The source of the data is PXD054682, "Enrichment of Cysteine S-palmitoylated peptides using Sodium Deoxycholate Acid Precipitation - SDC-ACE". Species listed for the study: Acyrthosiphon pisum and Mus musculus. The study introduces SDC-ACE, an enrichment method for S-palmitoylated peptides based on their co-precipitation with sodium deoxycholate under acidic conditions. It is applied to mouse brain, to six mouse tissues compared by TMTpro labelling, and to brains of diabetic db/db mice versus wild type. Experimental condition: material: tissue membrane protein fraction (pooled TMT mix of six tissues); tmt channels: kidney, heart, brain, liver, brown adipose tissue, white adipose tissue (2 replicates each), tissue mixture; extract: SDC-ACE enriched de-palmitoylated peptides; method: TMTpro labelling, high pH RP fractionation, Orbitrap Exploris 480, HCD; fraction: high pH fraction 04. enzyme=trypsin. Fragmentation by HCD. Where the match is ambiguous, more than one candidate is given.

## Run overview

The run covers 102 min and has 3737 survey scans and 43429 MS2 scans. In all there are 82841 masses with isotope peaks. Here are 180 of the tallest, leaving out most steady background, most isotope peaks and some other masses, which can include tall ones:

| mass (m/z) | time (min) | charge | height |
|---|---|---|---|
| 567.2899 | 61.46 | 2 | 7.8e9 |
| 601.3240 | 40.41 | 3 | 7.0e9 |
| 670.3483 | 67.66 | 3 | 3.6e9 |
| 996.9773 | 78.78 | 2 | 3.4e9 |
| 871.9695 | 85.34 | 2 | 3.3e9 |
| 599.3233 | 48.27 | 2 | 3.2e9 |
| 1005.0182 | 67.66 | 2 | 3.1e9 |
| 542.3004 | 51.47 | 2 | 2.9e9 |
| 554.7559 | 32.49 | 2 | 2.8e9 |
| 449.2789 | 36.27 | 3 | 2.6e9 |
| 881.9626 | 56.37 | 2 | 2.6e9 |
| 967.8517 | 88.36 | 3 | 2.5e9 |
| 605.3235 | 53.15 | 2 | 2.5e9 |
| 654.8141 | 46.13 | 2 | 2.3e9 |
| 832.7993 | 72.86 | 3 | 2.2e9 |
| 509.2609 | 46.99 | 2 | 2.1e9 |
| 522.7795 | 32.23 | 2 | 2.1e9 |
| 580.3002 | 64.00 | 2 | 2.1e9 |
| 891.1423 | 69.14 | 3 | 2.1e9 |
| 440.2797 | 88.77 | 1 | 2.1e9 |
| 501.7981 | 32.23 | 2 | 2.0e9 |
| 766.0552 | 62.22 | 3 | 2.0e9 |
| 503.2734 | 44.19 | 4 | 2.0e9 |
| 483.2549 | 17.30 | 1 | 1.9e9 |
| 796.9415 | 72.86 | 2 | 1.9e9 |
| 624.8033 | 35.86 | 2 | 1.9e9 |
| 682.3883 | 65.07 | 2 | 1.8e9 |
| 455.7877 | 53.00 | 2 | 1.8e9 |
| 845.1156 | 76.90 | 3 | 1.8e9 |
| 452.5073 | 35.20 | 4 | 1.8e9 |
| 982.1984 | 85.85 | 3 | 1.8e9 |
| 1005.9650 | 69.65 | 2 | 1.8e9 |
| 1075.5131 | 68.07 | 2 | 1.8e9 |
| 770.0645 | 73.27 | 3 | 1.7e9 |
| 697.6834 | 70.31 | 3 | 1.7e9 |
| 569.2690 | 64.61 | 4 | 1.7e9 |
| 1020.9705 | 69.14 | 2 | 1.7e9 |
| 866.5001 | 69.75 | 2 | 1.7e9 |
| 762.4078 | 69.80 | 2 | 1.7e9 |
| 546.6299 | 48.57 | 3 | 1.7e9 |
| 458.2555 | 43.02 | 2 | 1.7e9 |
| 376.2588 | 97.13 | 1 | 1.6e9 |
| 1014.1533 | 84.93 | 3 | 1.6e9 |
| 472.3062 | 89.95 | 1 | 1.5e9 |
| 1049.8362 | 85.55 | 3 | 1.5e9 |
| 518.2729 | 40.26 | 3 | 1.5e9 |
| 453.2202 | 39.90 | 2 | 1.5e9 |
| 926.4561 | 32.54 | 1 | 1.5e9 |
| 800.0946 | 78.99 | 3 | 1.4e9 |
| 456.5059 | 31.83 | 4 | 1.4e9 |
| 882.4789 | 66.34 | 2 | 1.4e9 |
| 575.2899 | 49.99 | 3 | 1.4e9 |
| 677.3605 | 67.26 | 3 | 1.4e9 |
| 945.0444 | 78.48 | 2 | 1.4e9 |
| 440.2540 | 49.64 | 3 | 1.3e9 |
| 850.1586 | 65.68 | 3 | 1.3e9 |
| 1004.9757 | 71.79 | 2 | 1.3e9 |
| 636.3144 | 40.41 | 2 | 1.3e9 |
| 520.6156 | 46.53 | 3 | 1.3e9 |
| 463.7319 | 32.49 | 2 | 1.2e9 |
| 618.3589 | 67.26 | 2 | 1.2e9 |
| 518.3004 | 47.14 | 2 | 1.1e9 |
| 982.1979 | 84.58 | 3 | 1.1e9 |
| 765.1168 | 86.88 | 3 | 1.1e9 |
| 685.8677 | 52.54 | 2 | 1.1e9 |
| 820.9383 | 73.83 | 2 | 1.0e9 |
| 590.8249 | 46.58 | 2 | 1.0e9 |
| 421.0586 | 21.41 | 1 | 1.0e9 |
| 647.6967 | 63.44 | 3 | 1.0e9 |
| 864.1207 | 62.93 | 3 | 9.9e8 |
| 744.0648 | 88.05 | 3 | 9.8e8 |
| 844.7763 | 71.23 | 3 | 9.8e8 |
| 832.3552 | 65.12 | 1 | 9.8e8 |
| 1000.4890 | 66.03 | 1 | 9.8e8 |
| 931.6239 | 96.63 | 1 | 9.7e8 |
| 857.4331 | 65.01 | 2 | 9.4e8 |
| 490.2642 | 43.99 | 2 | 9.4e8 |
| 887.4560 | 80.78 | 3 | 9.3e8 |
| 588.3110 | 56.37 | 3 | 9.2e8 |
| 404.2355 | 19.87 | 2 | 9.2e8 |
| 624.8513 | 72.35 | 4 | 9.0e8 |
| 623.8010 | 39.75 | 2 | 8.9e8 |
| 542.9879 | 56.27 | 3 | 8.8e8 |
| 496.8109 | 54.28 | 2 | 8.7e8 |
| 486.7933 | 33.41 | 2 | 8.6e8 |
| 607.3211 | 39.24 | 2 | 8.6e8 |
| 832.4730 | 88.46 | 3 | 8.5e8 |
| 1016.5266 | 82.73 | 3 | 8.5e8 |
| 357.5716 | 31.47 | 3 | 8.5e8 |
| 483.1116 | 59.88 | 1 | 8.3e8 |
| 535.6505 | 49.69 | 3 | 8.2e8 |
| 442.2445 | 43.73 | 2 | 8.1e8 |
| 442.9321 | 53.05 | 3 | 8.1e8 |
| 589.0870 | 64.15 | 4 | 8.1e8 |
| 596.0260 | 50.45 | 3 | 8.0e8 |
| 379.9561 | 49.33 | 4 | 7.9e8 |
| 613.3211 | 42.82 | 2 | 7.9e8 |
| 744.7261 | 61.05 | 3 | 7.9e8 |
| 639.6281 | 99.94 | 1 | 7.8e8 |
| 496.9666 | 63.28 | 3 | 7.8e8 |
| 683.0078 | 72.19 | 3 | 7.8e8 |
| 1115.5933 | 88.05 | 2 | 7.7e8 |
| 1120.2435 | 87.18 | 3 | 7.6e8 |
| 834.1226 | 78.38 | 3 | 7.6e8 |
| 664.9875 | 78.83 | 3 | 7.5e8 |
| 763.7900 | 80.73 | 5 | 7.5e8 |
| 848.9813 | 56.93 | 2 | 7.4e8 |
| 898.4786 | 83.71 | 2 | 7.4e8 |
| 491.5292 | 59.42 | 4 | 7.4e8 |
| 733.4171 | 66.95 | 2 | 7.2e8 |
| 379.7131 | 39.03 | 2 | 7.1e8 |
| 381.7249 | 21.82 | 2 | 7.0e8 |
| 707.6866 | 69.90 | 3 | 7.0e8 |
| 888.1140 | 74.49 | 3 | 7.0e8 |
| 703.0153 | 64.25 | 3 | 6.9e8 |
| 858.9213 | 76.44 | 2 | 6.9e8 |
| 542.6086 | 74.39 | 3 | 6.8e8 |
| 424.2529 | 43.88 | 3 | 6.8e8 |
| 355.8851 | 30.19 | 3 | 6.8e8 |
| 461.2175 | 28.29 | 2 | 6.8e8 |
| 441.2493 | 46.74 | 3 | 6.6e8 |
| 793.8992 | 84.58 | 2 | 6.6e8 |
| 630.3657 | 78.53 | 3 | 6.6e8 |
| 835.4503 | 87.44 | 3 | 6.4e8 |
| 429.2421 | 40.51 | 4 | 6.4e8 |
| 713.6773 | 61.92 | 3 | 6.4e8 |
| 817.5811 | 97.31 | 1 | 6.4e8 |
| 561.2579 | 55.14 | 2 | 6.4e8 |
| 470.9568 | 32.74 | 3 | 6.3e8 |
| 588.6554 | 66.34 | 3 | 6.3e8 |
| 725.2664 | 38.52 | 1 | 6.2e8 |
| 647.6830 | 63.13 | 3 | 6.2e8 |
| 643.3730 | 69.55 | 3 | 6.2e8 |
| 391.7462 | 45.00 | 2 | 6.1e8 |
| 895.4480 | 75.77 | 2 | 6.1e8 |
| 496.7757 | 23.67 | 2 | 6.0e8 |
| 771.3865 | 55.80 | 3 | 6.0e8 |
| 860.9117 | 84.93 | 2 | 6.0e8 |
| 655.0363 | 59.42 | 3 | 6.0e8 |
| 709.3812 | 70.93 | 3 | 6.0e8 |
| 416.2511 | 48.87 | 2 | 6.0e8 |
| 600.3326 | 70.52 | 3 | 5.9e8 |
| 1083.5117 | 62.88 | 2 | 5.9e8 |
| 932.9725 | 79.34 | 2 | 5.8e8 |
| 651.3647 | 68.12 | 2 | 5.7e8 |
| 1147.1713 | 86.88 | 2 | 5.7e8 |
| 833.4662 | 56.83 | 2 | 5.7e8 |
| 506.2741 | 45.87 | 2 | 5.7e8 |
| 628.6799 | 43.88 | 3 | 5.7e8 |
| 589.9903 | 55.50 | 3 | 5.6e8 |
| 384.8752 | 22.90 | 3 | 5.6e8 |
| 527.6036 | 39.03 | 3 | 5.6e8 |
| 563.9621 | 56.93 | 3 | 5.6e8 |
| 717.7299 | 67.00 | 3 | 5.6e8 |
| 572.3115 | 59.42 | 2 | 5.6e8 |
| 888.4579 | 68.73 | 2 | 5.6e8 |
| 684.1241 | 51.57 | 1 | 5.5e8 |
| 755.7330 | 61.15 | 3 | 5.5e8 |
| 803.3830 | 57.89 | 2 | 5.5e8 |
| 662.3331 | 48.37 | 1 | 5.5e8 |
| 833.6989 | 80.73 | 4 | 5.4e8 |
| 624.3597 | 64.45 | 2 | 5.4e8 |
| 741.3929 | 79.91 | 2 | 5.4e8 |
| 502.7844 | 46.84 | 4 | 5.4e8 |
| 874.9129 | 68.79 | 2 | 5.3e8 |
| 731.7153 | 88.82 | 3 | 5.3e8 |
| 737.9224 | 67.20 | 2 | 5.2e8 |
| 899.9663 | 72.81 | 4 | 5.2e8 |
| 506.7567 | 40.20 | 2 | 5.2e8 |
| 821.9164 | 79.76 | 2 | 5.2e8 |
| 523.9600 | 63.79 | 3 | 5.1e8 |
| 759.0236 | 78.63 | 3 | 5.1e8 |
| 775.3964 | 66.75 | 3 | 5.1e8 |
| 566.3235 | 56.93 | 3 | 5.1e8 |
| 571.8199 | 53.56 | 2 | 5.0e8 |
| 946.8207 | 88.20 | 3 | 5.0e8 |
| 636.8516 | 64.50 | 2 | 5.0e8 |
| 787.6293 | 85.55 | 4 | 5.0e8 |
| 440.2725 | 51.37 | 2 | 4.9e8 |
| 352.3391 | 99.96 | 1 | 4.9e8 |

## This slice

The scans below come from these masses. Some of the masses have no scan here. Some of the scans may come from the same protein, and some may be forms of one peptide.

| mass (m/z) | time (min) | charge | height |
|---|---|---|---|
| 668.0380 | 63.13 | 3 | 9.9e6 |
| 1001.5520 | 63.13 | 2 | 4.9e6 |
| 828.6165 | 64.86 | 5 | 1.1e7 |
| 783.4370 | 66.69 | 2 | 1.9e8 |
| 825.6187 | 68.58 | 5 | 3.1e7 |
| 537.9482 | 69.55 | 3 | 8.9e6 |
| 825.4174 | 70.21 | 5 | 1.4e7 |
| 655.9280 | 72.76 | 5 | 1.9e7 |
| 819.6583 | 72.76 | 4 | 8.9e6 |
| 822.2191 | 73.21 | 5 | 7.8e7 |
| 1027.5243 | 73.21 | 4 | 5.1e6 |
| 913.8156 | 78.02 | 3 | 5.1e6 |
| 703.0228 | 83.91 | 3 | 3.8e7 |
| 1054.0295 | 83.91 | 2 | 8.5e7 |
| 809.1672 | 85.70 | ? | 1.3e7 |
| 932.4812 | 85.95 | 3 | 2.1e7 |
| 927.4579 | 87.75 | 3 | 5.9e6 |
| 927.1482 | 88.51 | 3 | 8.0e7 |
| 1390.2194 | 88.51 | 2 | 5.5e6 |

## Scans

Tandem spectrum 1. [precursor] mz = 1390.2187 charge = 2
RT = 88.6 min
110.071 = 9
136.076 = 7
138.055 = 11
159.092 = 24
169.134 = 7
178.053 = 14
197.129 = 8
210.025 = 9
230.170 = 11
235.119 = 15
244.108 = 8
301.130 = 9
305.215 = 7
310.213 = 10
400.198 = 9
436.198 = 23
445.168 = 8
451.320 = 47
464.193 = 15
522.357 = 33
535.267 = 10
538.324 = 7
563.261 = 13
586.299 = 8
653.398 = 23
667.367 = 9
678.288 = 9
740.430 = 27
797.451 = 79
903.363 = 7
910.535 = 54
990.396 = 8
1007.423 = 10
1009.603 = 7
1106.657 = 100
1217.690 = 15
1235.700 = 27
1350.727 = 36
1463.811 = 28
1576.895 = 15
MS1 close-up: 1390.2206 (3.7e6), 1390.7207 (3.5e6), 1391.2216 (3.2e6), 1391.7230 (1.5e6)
Putative peptide: YGGWVDQNSPVLLDEPVLGSMAK(tmtpro) (confidence 99%)
Ion assignments:
| m/z | ion |
|---|---|
| 451.32 | y1 |
| 522.36 | y2 |
| 653.40 | y3 |
| 740.43 | y4 |
| 797.45 | y5 |
| 910.54 | y6 |
| 1009.60 | y7 |
| 1106.66 | y8 |
| 1235.70 | y9 |
| 1350.73 | y10 |
| 1463.81 | y11 |
| 1576.90 | y12 |
| 464.19 | b4 |
| 563.26 | b5 |
| 678.29 | b6 |
| 1007.42 | b9 |
| 1217.69 | y9-H2O |
| 903.36 | b8-NH3 |
| 990.40 | b9-NH3 |
| 436.20 | a4 |
| 535.27 | a5 |
| 169.13 | internal PV-CO |
| 197.13 | internal PV |
| 244.11 | internal GW |
| 301.13 | internal GGW |
| 310.21 | internal PVL |
| 400.20 | internal GGWV |
| 445.17 | internal DQNS |
| 538.32 | internal PVLLD |
| 667.37 | internal PVLLDE |
| 136.08 | Y immonium |
| 159.09 | W immonium |
| 305.22 | intact tag |

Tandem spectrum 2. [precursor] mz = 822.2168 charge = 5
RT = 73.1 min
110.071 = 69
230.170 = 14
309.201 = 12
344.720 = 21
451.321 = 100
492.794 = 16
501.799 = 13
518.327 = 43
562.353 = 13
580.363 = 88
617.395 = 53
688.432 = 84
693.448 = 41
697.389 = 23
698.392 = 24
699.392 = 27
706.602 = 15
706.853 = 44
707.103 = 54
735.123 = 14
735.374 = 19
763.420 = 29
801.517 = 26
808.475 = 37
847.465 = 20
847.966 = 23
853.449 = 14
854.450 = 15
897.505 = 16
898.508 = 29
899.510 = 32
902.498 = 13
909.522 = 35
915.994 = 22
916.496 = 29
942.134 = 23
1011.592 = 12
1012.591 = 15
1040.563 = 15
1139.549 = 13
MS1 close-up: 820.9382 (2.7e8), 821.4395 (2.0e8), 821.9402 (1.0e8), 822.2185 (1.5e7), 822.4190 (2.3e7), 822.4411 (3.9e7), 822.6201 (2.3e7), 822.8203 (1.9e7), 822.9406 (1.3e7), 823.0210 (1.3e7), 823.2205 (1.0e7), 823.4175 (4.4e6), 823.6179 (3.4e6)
Putative peptide: (tmtpro)-VNVALNSAVSHEPAHPVC(cam)PESHGEIMMTDLEK(tmtpro) (confidence 90%)
Ion assignments:
| m/z | ion |
|---|---|
| 451.32 | y1 |
| 580.36 | y2 |
| 693.45 | y3 |
| 808.48 | y4 |
| 909.52 | y5 |
| 1040.56 | y6 |
| 518.33 | b2 |
| 617.40 | b3 |
| 688.43 | b4 |
| 801.52 | b5 |
| 763.42 | b12++ |
| 847.47 | b14++ |
| 915.99 | b15++ |
| 562.35 | y2-H2O |
| 110.07 | H immonium |
| 847.97 | b14++ M+1 |
| 916.50 | b15++ M+1 |

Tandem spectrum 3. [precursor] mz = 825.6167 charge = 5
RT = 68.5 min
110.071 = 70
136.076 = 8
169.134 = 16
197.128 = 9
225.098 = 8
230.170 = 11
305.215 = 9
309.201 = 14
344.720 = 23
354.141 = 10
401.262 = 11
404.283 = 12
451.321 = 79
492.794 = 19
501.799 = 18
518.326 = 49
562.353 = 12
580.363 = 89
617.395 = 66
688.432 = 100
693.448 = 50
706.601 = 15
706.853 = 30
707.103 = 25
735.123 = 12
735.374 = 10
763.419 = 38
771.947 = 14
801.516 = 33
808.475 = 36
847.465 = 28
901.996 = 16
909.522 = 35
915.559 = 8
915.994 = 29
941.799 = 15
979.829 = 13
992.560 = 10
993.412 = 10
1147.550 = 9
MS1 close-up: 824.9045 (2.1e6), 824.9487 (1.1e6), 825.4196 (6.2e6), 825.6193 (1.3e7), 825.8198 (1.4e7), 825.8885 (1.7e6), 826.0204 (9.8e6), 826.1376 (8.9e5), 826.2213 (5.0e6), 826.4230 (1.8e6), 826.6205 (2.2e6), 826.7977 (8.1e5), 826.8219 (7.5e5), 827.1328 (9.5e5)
Putative peptide: (tmtpro)-VNVALNSAVSHEPAHPVC(cam)PESHGEIM(ox)MTDLEK(tmtpro) via the M+1 peak (confidence 55%); or (tmtpro)-VNVALNSAVSHEPAHPVC(cam)PESHGEIMM(ox)TDLEK(tmtpro) via the M+1 peak (confidence 20%); or (tmtpro)-VNVALNSAVSHEPAHP(ox)VC(cam)PESHGEIMMTDLEK(tmtpro) via the M+1 peak (confidence 5%); or (tmtpro)-VNVALNSAVSHEPAHPVC(cam)P(ox)ESHGEIMMTDLEK(tmtpro) via the M+1 peak (confidence 5%)
Localization is not certain.
Ion assignments under the best match:
| m/z | ion |
|---|---|
| 451.32 | y1 |
| 580.36 | y2 |
| 693.45 | y3 |
| 808.48 | y4 |
| 909.52 | y5 |
| 404.28 | b1 |
| 518.33 | b2 |
| 617.40 | b3 |
| 688.43 | b4 |
| 801.52 | b5 |
| 915.56 | b6 |
| 763.42 | b12++ |
| 847.47 | b14++ |
| 915.99 | b15++ |
| 941.80 | b24+++ |
| 562.35 | y2-H2O |
| 706.85 | y9-NH3++ |
| 169.13 | internal PV-CO |
| 197.13 | internal PV |
| 225.10 | internal SH |
| 354.14 | internal SHE |
| 110.07 | H immonium |
| 305.22 | intact tag |

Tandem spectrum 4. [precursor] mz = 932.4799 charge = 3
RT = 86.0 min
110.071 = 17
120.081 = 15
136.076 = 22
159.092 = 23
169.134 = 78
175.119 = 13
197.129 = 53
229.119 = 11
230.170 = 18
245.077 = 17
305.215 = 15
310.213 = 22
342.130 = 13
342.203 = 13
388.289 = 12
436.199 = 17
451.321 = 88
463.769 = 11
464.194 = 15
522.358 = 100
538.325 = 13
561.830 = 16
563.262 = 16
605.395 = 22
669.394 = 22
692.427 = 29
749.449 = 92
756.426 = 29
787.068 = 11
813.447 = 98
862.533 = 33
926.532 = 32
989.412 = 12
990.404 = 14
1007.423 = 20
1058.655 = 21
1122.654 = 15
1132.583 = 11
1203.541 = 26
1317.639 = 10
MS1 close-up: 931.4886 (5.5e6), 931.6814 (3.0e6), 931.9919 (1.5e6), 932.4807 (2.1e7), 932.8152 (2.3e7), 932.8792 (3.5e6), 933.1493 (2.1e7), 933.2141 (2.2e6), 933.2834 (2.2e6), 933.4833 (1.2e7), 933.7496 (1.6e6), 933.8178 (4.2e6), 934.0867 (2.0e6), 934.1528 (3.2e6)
Compared with scan 1, this peptide measures about 16.00 Da heavier. Recurring here: that scan's b4, b5, b9, y1 and y2. Shifted by that mass: that scan's y3 to 669.39, y4 to 756.43, y5 to 813.45, y6 to 926.53, y8 to 1122.65.
Putative peptide: YGGWVDQNSPVLLDEPVLGSM(ox)AK(tmtpro) (confidence 99%)
Ion assignments:
| m/z | ion |
|---|---|
| 451.32 | y1 |
| 522.36 | y2 |
| 669.39 | y3 |
| 756.43 | y4 |
| 813.45 | y5 |
| 926.53 | y6 |
| 463.77 | y6++ |
| 1122.65 | y8 |
| 561.83 | y8++ |
| 464.19 | b4 |
| 563.26 | b5 |
| 1007.42 | b9 |
| 1203.54 | b11 |
| 605.40 | y3-CH4SO |
| 692.43 | y4-CH4SO |
| 749.45 | y5-CH4SO |
| 862.53 | y6-CH4SO |
| 1058.66 | y8-CH4SO |
| 989.41 | b9-H2O |
| 990.40 | b9-NH3 |
| 436.20 | a4 |
| 169.13 | internal PV-CO |
| 197.13 | internal PV |
| 229.12 | internal LD |
| 245.08 | internal DE |
| 310.21 | internal PVL |
| 342.13 | internal DEP |
| 342.20 | internal LLD |
| 538.33 | internal PVLLD |
| 136.08 | Y immonium |
| 159.09 | W immonium |
| 305.22 | intact tag |

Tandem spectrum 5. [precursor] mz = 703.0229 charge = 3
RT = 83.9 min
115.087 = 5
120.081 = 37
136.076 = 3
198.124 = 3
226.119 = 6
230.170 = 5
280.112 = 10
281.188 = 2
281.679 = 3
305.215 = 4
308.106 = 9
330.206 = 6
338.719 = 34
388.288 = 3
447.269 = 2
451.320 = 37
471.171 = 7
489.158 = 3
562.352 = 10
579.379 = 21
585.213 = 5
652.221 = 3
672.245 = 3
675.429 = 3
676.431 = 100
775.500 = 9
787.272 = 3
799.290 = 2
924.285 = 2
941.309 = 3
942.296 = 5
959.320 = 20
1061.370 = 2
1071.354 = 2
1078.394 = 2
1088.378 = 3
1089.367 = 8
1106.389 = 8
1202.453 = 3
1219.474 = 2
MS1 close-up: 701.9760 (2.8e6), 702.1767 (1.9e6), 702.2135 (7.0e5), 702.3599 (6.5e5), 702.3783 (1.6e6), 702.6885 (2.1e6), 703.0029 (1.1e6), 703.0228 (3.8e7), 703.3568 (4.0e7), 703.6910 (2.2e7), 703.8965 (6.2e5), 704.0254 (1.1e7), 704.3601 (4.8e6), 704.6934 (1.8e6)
Putative peptide: C(cam)FYNSDGDFLIVPQK(tmtpro) (confidence 99%)
Ion assignments:
| m/z | ion |
|---|---|
| 451.32 | y1 |
| 579.38 | y2 |
| 676.43 | y3 |
| 338.72 | y3++ |
| 775.50 | y4 |
| 308.11 | b2 |
| 471.17 | b3 |
| 585.21 | b4 |
| 672.25 | b5 |
| 787.27 | b6 |
| 959.32 | b8 |
| 1106.39 | b9 |
| 1219.47 | b10 |
| 562.35 | y2-NH3 |
| 281.68 | y2-NH3++ |
| 330.21 | y3-NH3++ |
| 941.31 | b8-H2O |
| 942.30 | b8-NH3 |
| 1088.38 | b9-H2O |
| 1089.37 | b9-NH3 |
| 1202.45 | b10-NH3 |
| 280.11 | a2 |
| 1078.39 | a9 |
| 198.12 | internal PQ-CO |
| 226.12 | internal PQ |
| 120.08 | F immonium |
| 136.08 | Y immonium |
| 305.22 | intact tag |

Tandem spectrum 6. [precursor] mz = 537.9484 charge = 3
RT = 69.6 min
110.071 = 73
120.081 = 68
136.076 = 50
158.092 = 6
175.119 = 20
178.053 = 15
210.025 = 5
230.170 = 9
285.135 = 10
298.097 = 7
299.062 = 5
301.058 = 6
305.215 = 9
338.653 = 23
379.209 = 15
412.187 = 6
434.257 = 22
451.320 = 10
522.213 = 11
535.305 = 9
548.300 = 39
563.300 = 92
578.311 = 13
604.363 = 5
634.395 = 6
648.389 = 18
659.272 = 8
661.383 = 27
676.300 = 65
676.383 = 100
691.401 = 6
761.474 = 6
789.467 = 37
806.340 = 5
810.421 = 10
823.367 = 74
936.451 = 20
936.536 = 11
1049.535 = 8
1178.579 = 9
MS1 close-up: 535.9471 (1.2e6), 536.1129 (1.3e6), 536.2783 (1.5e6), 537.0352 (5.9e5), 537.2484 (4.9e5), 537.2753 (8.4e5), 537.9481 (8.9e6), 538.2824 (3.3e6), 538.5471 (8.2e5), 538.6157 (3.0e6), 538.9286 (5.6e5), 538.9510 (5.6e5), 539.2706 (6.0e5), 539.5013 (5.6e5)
Putative peptide: (tmtpro)-EELIFHC(cam)GFR (confidence 99%)
Ion assignments:
| m/z | ion |
|---|---|
| 175.12 | y1 |
| 379.21 | y3 |
| 676.30 | y5 |
| 338.65 | y5++ |
| 823.37 | y6 |
| 412.19 | y6++ |
| 936.45 | y7 |
| 1049.54 | y8 |
| 1178.58 | y9 |
| 434.26 | b1 |
| 563.30 | b2 |
| 676.38 | b3 |
| 789.47 | b4 |
| 936.54 | b5 |
| 158.09 | y1-NH3 |
| 522.21 | y4-NH3 |
| 659.27 | y5-NH3 |
| 806.34 | y6-NH3 |
| 535.31 | a2 |
| 648.39 | a3 |
| 761.47 | a4 |
| 285.14 | internal FH |
| 298.10 | internal HC(cam) |
| 110.07 | H immonium |
| 120.08 | F immonium |
| 305.22 | intact tag |

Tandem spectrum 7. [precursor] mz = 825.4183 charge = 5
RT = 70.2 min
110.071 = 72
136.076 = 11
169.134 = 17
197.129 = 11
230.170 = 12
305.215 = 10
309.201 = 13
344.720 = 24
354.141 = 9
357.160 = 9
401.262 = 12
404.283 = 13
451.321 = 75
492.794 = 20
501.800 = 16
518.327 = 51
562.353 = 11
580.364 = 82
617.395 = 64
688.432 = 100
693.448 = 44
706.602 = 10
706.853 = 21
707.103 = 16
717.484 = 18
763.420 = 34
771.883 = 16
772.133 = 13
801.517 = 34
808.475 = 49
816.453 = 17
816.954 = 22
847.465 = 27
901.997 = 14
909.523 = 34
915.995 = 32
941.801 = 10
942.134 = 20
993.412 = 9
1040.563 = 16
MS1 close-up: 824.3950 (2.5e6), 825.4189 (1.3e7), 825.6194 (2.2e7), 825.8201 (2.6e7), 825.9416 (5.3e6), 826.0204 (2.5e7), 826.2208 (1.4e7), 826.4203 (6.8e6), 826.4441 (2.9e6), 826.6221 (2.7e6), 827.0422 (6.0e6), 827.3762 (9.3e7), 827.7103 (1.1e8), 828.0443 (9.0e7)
Compared with scan 2, the neutral mass is about 16.01 Da heavier. The peaks in common include scan 2's b14++, b15++, y1, y2, y3, y4, y5 and y6.
Putative peptide: (tmtpro)-VNVALNSAVSHEPAHPVC(cam)PESHGEIM(ox)MTDLEK(tmtpro) (confidence 85%)
Ion assignments:
| m/z | ion |
|---|---|
| 451.32 | y1 |
| 580.36 | y2 |
| 693.45 | y3 |
| 808.48 | y4 |
| 909.52 | y5 |
| 1040.56 | y6 |
| 404.28 | b1 |
| 518.33 | b2 |
| 617.40 | b3 |
| 688.43 | b4 |
| 801.52 | b5 |
| 763.42 | b12++ |
| 847.47 | b14++ |
| 916.00 | b15++ |
| 941.80 | b24+++ |
| 562.35 | y2-H2O |
| 706.85 | y9-NH3++ |
| 169.13 | internal PV-CO |
| 197.13 | internal PV |
| 354.14 | internal SHE |
| 357.16 | internal PVC(cam) |
| 110.07 | H immonium |
| 305.22 | intact tag |
| 942.13 | b24+++ M+1 |

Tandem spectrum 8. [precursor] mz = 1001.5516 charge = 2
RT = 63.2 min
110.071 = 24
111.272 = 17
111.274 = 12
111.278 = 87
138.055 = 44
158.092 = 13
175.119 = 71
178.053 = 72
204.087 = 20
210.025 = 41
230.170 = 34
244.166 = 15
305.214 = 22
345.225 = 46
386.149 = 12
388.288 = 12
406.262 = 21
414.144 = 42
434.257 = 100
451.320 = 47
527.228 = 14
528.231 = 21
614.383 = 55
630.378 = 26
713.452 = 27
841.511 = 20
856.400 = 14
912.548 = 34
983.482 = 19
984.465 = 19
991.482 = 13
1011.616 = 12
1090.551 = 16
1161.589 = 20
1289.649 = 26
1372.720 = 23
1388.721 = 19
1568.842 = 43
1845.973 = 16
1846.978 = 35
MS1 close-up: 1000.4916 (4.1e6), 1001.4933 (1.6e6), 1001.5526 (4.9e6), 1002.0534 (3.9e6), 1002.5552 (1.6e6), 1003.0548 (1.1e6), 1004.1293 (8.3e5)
Putative peptide: (tmtpro)-EPVGSGC(cam)VAQVYK(tmtpro) (confidence 99%)
Ion assignments:
| m/z | ion |
|---|---|
| 451.32 | y1 |
| 614.38 | y2 |
| 713.45 | y3 |
| 841.51 | y4 |
| 912.55 | y5 |
| 1011.62 | y6 |
| 1372.72 | y10 |
| 1568.84 | y12 |
| 434.26 | b1 |
| 630.38 | b3 |
| 991.48 | b7 |
| 1090.55 | b8 |
| 1161.59 | b9 |
| 1289.65 | b10 |
| 1388.72 | b11 |
| 406.26 | a1 |
| 305.21 | intact tag |

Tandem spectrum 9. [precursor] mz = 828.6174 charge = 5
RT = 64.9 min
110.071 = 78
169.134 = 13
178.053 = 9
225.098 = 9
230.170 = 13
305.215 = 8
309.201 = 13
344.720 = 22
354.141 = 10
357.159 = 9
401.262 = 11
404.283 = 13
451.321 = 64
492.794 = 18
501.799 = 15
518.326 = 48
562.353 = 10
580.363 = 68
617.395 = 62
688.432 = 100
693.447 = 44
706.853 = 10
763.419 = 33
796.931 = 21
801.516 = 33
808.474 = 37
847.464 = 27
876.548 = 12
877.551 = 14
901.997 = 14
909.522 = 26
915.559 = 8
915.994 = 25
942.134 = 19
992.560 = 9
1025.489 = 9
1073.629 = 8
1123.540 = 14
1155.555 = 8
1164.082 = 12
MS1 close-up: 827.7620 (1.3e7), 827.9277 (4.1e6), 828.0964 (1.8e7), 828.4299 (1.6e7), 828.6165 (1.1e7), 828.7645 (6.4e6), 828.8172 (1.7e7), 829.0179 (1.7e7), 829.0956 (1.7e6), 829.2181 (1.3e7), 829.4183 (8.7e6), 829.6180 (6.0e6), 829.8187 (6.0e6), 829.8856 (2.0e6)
Against scan 7, this peptide measures about 16.00 Da heavier. The peaks in common include scan 7's b12++, b14++, b15++, y1, y2, y3, y4 and y5.
Putative peptide: (tmtpro)-VNVALNSAVSHEPAHPVC(cam)PESHGEIM(ox)M(ox)TDLEK(tmtpro) (confidence 90%)
Ion assignments:
| m/z | ion |
|---|---|
| 451.32 | y1 |
| 580.36 | y2 |
| 693.45 | y3 |
| 808.47 | y4 |
| 909.52 | y5 |
| 404.28 | b1 |
| 518.33 | b2 |
| 617.40 | b3 |
| 688.43 | b4 |
| 801.52 | b5 |
| 915.56 | b6 |
| 1073.63 | b8 |
| 763.42 | b12++ |
| 847.46 | b14++ |
| 915.99 | b15++ |
| 562.35 | y2-H2O |
| 992.56 | y6-CH4SO |
| 225.10 | internal SH |
| 354.14 | internal SHE |
| 357.16 | internal PVC(cam) |
| 110.07 | H immonium |
| 305.22 | intact tag |

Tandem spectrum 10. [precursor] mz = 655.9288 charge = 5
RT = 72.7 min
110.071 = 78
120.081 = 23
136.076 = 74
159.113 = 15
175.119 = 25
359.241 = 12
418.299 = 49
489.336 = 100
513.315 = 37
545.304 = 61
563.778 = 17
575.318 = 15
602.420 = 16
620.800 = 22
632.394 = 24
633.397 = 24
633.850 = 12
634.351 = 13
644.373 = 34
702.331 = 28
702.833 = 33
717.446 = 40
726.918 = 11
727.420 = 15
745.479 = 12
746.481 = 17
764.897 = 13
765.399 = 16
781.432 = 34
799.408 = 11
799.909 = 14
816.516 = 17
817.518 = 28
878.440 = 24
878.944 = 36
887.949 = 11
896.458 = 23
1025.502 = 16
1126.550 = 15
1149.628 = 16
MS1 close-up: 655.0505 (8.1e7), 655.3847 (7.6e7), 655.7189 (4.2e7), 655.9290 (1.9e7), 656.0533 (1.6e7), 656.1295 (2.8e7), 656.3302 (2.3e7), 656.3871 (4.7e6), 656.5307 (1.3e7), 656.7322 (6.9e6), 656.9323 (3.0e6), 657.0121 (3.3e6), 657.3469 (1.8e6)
Putative peptide: (tmtpro)-IAIDAGFHHFDSASVYNTEDHVGEAIR (confidence 99%)
Ion assignments:
| m/z | ion |
|---|---|
| 175.12 | y1 |
| 359.24 | y3 |
| 545.30 | y5 |
| 644.37 | y6 |
| 781.43 | y7 |
| 896.46 | y8 |
| 1025.50 | y9 |
| 1126.55 | y10 |
| 563.78 | y10++ |
| 620.80 | y11++ |
| 702.33 | y12++ |
| 418.30 | b1 |
| 489.34 | b2 |
| 602.42 | b3 |
| 717.45 | b4 |
| 633.85 | b9++ |
| 764.90 | b11++ |
| 799.41 | b12-H2O++ |
| 110.07 | H immonium |
| 120.08 | F immonium |
| 136.08 | Y immonium |
| 634.35 | b9++ M+1 |
| 702.83 | y12++ M+1 |
| 765.40 | b11++ M+1 |
| 799.91 | b12-H2O++ M+1 |
Further peaks fit a co-eluting peptide: (tmtpro)-VVEIAPATHLDPQLR [z=3] - y4 513.32, b3 632.39, b4 745.48, b5 816.52

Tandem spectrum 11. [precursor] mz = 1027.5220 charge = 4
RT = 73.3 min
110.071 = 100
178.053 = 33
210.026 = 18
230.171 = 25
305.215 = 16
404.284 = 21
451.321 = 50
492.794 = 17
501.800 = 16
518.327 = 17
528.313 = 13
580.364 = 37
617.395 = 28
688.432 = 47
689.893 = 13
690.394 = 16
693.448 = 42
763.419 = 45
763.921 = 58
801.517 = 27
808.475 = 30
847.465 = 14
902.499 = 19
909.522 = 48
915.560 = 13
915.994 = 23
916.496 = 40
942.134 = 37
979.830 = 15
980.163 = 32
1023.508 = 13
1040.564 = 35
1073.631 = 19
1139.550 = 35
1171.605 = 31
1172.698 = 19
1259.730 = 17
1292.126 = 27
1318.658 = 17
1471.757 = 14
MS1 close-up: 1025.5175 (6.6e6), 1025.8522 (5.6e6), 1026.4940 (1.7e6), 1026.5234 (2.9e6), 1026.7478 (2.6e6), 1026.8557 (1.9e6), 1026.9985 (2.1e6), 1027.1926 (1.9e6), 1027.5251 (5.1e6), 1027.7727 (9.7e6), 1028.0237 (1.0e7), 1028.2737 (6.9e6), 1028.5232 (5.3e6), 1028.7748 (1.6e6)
The same neutral mass as scan 2, at another charge and at about the same time. Shared peaks include scan 2's b14++, b15++, y1, y2, y3, y4, y5 and y6.
Putative peptide: (tmtpro)-VNVALNSAVSHEPAHPVC(cam)PESHGEIMMTDLEK(tmtpro) (confidence 99%)
Ion assignments:
| m/z | ion |
|---|---|
| 451.32 | y1 |
| 580.36 | y2 |
| 693.45 | y3 |
| 808.48 | y4 |
| 909.52 | y5 |
| 1040.56 | y6 |
| 1171.61 | y7 |
| 404.28 | b1 |
| 518.33 | b2 |
| 617.40 | b3 |
| 688.43 | b4 |
| 801.52 | b5 |
| 915.56 | b6 |
| 1073.63 | b8 |
| 1172.70 | b9 |
| 1259.73 | b10 |
| 763.42 | b12++ |
| 847.47 | b14++ |
| 915.99 | b15++ |
| 689.89 | b11-H2O++ |
| 110.07 | H immonium |
| 305.22 | intact tag |
| 690.39 | b11-H2O++ M+1 |
| 763.92 | b12++ M+1 |
| 916.50 | b15++ M+1 |

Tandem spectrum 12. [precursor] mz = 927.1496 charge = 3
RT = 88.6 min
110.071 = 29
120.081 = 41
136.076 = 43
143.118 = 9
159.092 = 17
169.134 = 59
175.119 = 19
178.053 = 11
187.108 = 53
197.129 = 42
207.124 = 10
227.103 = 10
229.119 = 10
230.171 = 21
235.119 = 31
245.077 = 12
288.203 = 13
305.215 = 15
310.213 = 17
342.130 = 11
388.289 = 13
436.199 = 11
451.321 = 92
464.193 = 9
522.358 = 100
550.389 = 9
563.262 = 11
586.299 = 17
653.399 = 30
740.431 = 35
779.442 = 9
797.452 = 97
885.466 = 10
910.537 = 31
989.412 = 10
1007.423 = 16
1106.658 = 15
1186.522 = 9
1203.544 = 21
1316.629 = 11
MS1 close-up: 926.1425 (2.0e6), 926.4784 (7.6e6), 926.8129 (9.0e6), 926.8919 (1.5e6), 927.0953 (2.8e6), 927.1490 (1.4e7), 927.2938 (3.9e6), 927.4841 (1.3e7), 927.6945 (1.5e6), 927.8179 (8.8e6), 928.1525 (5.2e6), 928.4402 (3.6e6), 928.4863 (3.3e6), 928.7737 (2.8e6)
Same neutral mass as scan 1, in a different charge state and at about the same time. Shared peaks include that scan's b9, y1, y2, y3, y4, y5, y6 and y8.
Putative peptide: YGGWVDQNSPVLLDEPVLGSMAK(tmtpro) (confidence 99%)
Ion assignments:
| m/z | ion |
|---|---|
| 451.32 | y1 |
| 522.36 | y2 |
| 653.40 | y3 |
| 740.43 | y4 |
| 797.45 | y5 |
| 910.54 | y6 |
| 1106.66 | y8 |
| 464.19 | b4 |
| 563.26 | b5 |
| 1007.42 | b9 |
| 1203.54 | b11 |
| 1316.63 | b12 |
| 779.44 | y5-H2O |
| 989.41 | b9-H2O |
| 1186.52 | b11-NH3 |
| 436.20 | a4 |
| 169.13 | internal PV-CO |
| 197.13 | internal PV |
| 227.10 | internal EP |
| 229.12 | internal LD |
| 245.08 | internal DE |
| 310.21 | internal PVL |
| 342.13 | internal DEP |
| 136.08 | Y immonium |
| 159.09 | W immonium |
| 305.22 | intact tag |

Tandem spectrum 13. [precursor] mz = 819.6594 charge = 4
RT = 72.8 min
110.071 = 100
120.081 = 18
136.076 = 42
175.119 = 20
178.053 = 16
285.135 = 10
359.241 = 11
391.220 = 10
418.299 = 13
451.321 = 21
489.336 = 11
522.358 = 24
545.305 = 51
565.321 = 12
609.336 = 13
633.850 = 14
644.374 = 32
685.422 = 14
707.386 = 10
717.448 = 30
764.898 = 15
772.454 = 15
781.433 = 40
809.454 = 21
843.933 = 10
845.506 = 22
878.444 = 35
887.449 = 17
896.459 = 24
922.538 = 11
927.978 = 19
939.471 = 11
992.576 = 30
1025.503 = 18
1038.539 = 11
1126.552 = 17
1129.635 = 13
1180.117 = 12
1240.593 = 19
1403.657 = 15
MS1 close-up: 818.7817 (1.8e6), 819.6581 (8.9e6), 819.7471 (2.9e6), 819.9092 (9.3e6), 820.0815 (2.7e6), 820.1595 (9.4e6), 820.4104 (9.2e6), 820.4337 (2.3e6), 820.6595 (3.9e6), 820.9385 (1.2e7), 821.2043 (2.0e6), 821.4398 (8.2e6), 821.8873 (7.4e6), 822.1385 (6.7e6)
Same neutral mass as scan 10, at another charge and at about the same time. Shared peaks include scan 10's y1, y3, y5, y6, y7, y8, y9 and y10.
Putative peptide: (tmtpro)-IAIDAGFHHFDSASVYNTEDHVGEAIR (confidence 99%)
Ion assignments:
| m/z | ion |
|---|---|
| 175.12 | y1 |
| 359.24 | y3 |
| 545.31 | y5 |
| 644.37 | y6 |
| 781.43 | y7 |
| 391.22 | y7++ |
| 896.46 | y8 |
| 1025.50 | y9 |
| 1126.55 | y10 |
| 1240.59 | y11 |
| 1403.66 | y12 |
| 418.30 | b1 |
| 489.34 | b2 |
| 717.45 | b4 |
| 845.51 | b6 |
| 992.58 | b7 |
| 1129.64 | b8 |
| 565.32 | b8++ |
| 633.85 | b9++ |
| 707.39 | b10++ |
| 764.90 | b11++ |
| 843.93 | b13++ |
| 887.45 | b14++ |
| 878.44 | y8-H2O |
| 927.98 | b15-H2O++ |
| 285.14 | internal FH |
| 110.07 | H immonium |
| 120.08 | F immonium |
| 136.08 | Y immonium |

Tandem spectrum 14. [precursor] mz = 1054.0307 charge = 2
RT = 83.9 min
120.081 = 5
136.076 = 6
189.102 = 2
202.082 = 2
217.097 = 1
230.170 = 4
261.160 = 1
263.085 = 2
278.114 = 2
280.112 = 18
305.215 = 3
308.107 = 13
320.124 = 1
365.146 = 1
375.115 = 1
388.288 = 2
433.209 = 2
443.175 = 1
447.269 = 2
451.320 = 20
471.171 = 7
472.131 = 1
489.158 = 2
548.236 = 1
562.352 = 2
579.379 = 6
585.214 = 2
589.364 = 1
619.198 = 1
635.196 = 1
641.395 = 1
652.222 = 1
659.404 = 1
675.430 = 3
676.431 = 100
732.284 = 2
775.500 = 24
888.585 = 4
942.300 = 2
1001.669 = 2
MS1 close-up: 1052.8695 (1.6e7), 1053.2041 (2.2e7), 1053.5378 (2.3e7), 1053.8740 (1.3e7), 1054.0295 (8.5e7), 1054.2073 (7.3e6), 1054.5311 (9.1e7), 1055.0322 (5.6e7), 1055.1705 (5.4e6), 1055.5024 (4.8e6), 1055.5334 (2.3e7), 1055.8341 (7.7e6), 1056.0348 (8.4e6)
The same neutral mass as scan 5, at another charge and at about the same time. Recurring here: scan 5's b2, b3, b4, y1, y2, y3 and y4.
Putative peptide: C(cam)FYNSDGDFLIVPQK(tmtpro) (confidence 99%)
Ion assignments:
| m/z | ion |
|---|---|
| 451.32 | y1 |
| 579.38 | y2 |
| 676.43 | y3 |
| 775.50 | y4 |
| 888.59 | y5 |
| 1001.67 | y6 |
| 308.11 | b2 |
| 471.17 | b3 |
| 585.21 | b4 |
| 562.35 | y2-NH3 |
| 659.40 | y3-NH3 |
| 942.30 | b8-NH3 |
| 280.11 | a2 |
| 443.18 | a3 |
| 202.08 | internal NS |
| 261.16 | internal FL |
| 278.11 | internal YN |
| 320.12 | internal GDF |
| 365.15 | internal YNS |
| 375.12 | internal SDGD |
| 433.21 | internal GDFL |
| 120.08 | F immonium |
| 136.08 | Y immonium |
| 305.22 | intact tag |

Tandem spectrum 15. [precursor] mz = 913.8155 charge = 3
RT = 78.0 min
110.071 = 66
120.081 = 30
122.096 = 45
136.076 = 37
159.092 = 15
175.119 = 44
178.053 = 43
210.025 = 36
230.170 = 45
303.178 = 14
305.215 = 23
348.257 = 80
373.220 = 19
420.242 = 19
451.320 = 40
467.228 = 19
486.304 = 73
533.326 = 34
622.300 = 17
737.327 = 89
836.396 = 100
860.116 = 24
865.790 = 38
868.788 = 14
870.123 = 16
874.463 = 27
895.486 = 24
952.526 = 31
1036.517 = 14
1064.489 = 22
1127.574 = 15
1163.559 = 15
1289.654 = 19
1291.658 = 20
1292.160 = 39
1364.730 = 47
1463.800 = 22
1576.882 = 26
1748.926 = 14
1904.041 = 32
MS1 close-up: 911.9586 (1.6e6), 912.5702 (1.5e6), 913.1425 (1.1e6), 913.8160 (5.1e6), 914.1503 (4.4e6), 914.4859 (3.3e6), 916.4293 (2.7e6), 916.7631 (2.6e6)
Putative peptide: (tmtpro)-DSDDVPMVLVGNK(tmtpro)C(cam)DLPTR (confidence 99%)
Ion assignments:
| m/z | ion |
|---|---|
| 175.12 | y1 |
| 373.22 | y3 |
| 486.30 | y4 |
| 1364.73 | y9 |
| 1463.80 | y10 |
| 1576.88 | y11 |
| 1904.04 | y14 |
| 952.53 | y14++ |
| 420.24 | b1 |
| 622.30 | b3 |
| 737.33 | b4 |
| 836.40 | b5 |
| 1064.49 | b7 |
| 1163.56 | b8 |
| 1127.57 | b15++ |
| 895.49 | y13-NH3++ |
| 305.22 | intact tag |

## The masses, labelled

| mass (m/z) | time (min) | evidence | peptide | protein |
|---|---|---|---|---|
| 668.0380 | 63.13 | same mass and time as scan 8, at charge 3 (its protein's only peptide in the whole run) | (tmtpro)-EPVGSGC(cam)VAQVYK(tmtpro) | Adck2 (rests on one peptide) |
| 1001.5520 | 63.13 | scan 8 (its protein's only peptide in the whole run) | (tmtpro)-EPVGSGC(cam)VAQVYK(tmtpro) | Adck2 (rests on one peptide) |
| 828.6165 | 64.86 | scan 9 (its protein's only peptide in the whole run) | (tmtpro)-VNVALNSAVSHEPAHPVC(cam)PESHGEIM(ox)M(ox)TDLEK(tmtpro) | Slc47a1 (rests on one peptide) |
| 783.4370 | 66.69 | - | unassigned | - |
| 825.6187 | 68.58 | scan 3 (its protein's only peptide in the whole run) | (tmtpro)-VNVALNSAVSHEPAHPVC(cam)PESHGEIM(ox)MTDLEK(tmtpro) via the M+1 peak (site uncertain) | Slc47a1 (rests on one peptide) |
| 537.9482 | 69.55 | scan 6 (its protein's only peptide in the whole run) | (tmtpro)-EELIFHC(cam)GFR | Tsr1 (rests on one peptide) |
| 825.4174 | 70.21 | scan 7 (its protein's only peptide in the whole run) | (tmtpro)-VNVALNSAVSHEPAHPVC(cam)PESHGEIM(ox)MTDLEK(tmtpro) | Slc47a1 (rests on one peptide) |
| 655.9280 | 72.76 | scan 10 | (tmtpro)-IAIDAGFHHFDSASVYNTEDHVGEAIR | Akr1c21 |
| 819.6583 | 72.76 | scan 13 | (tmtpro)-IAIDAGFHHFDSASVYNTEDHVGEAIR | Akr1c21 |
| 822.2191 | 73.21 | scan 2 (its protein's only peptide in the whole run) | (tmtpro)-VNVALNSAVSHEPAHPVC(cam)PESHGEIMMTDLEK(tmtpro) | Slc47a1 (rests on one peptide) |
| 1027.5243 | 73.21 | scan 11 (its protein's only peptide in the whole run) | (tmtpro)-VNVALNSAVSHEPAHPVC(cam)PESHGEIMMTDLEK(tmtpro) | Slc47a1 (rests on one peptide) |
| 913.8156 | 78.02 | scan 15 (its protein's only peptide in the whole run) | (tmtpro)-DSDDVPMVLVGNK(tmtpro)C(cam)DLPTR | Nras (rests on one peptide) |
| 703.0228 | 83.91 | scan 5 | C(cam)FYNSDGDFLIVPQK(tmtpro) | Hgd |
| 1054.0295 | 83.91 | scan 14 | C(cam)FYNSDGDFLIVPQK(tmtpro) | Hgd |
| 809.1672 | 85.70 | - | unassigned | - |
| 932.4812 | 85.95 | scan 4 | YGGWVDQNSPVLLDEPVLGSM(ox)AK(tmtpro) | Akr1c21 |
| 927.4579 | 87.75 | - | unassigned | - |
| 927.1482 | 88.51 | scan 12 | YGGWVDQNSPVLLDEPVLGSMAK(tmtpro) | Akr1c21 |
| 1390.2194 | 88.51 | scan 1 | YGGWVDQNSPVLLDEPVLGSMAK(tmtpro) | Akr1c21 |

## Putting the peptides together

- Scans 1, 4, 10, 12 and 13: 2 peptides of Aldo-keto reductase family 1 member C21 (Akr1c21, Q91WR5). These scans cover residues 40-66 and 224-246 of its 323 residues.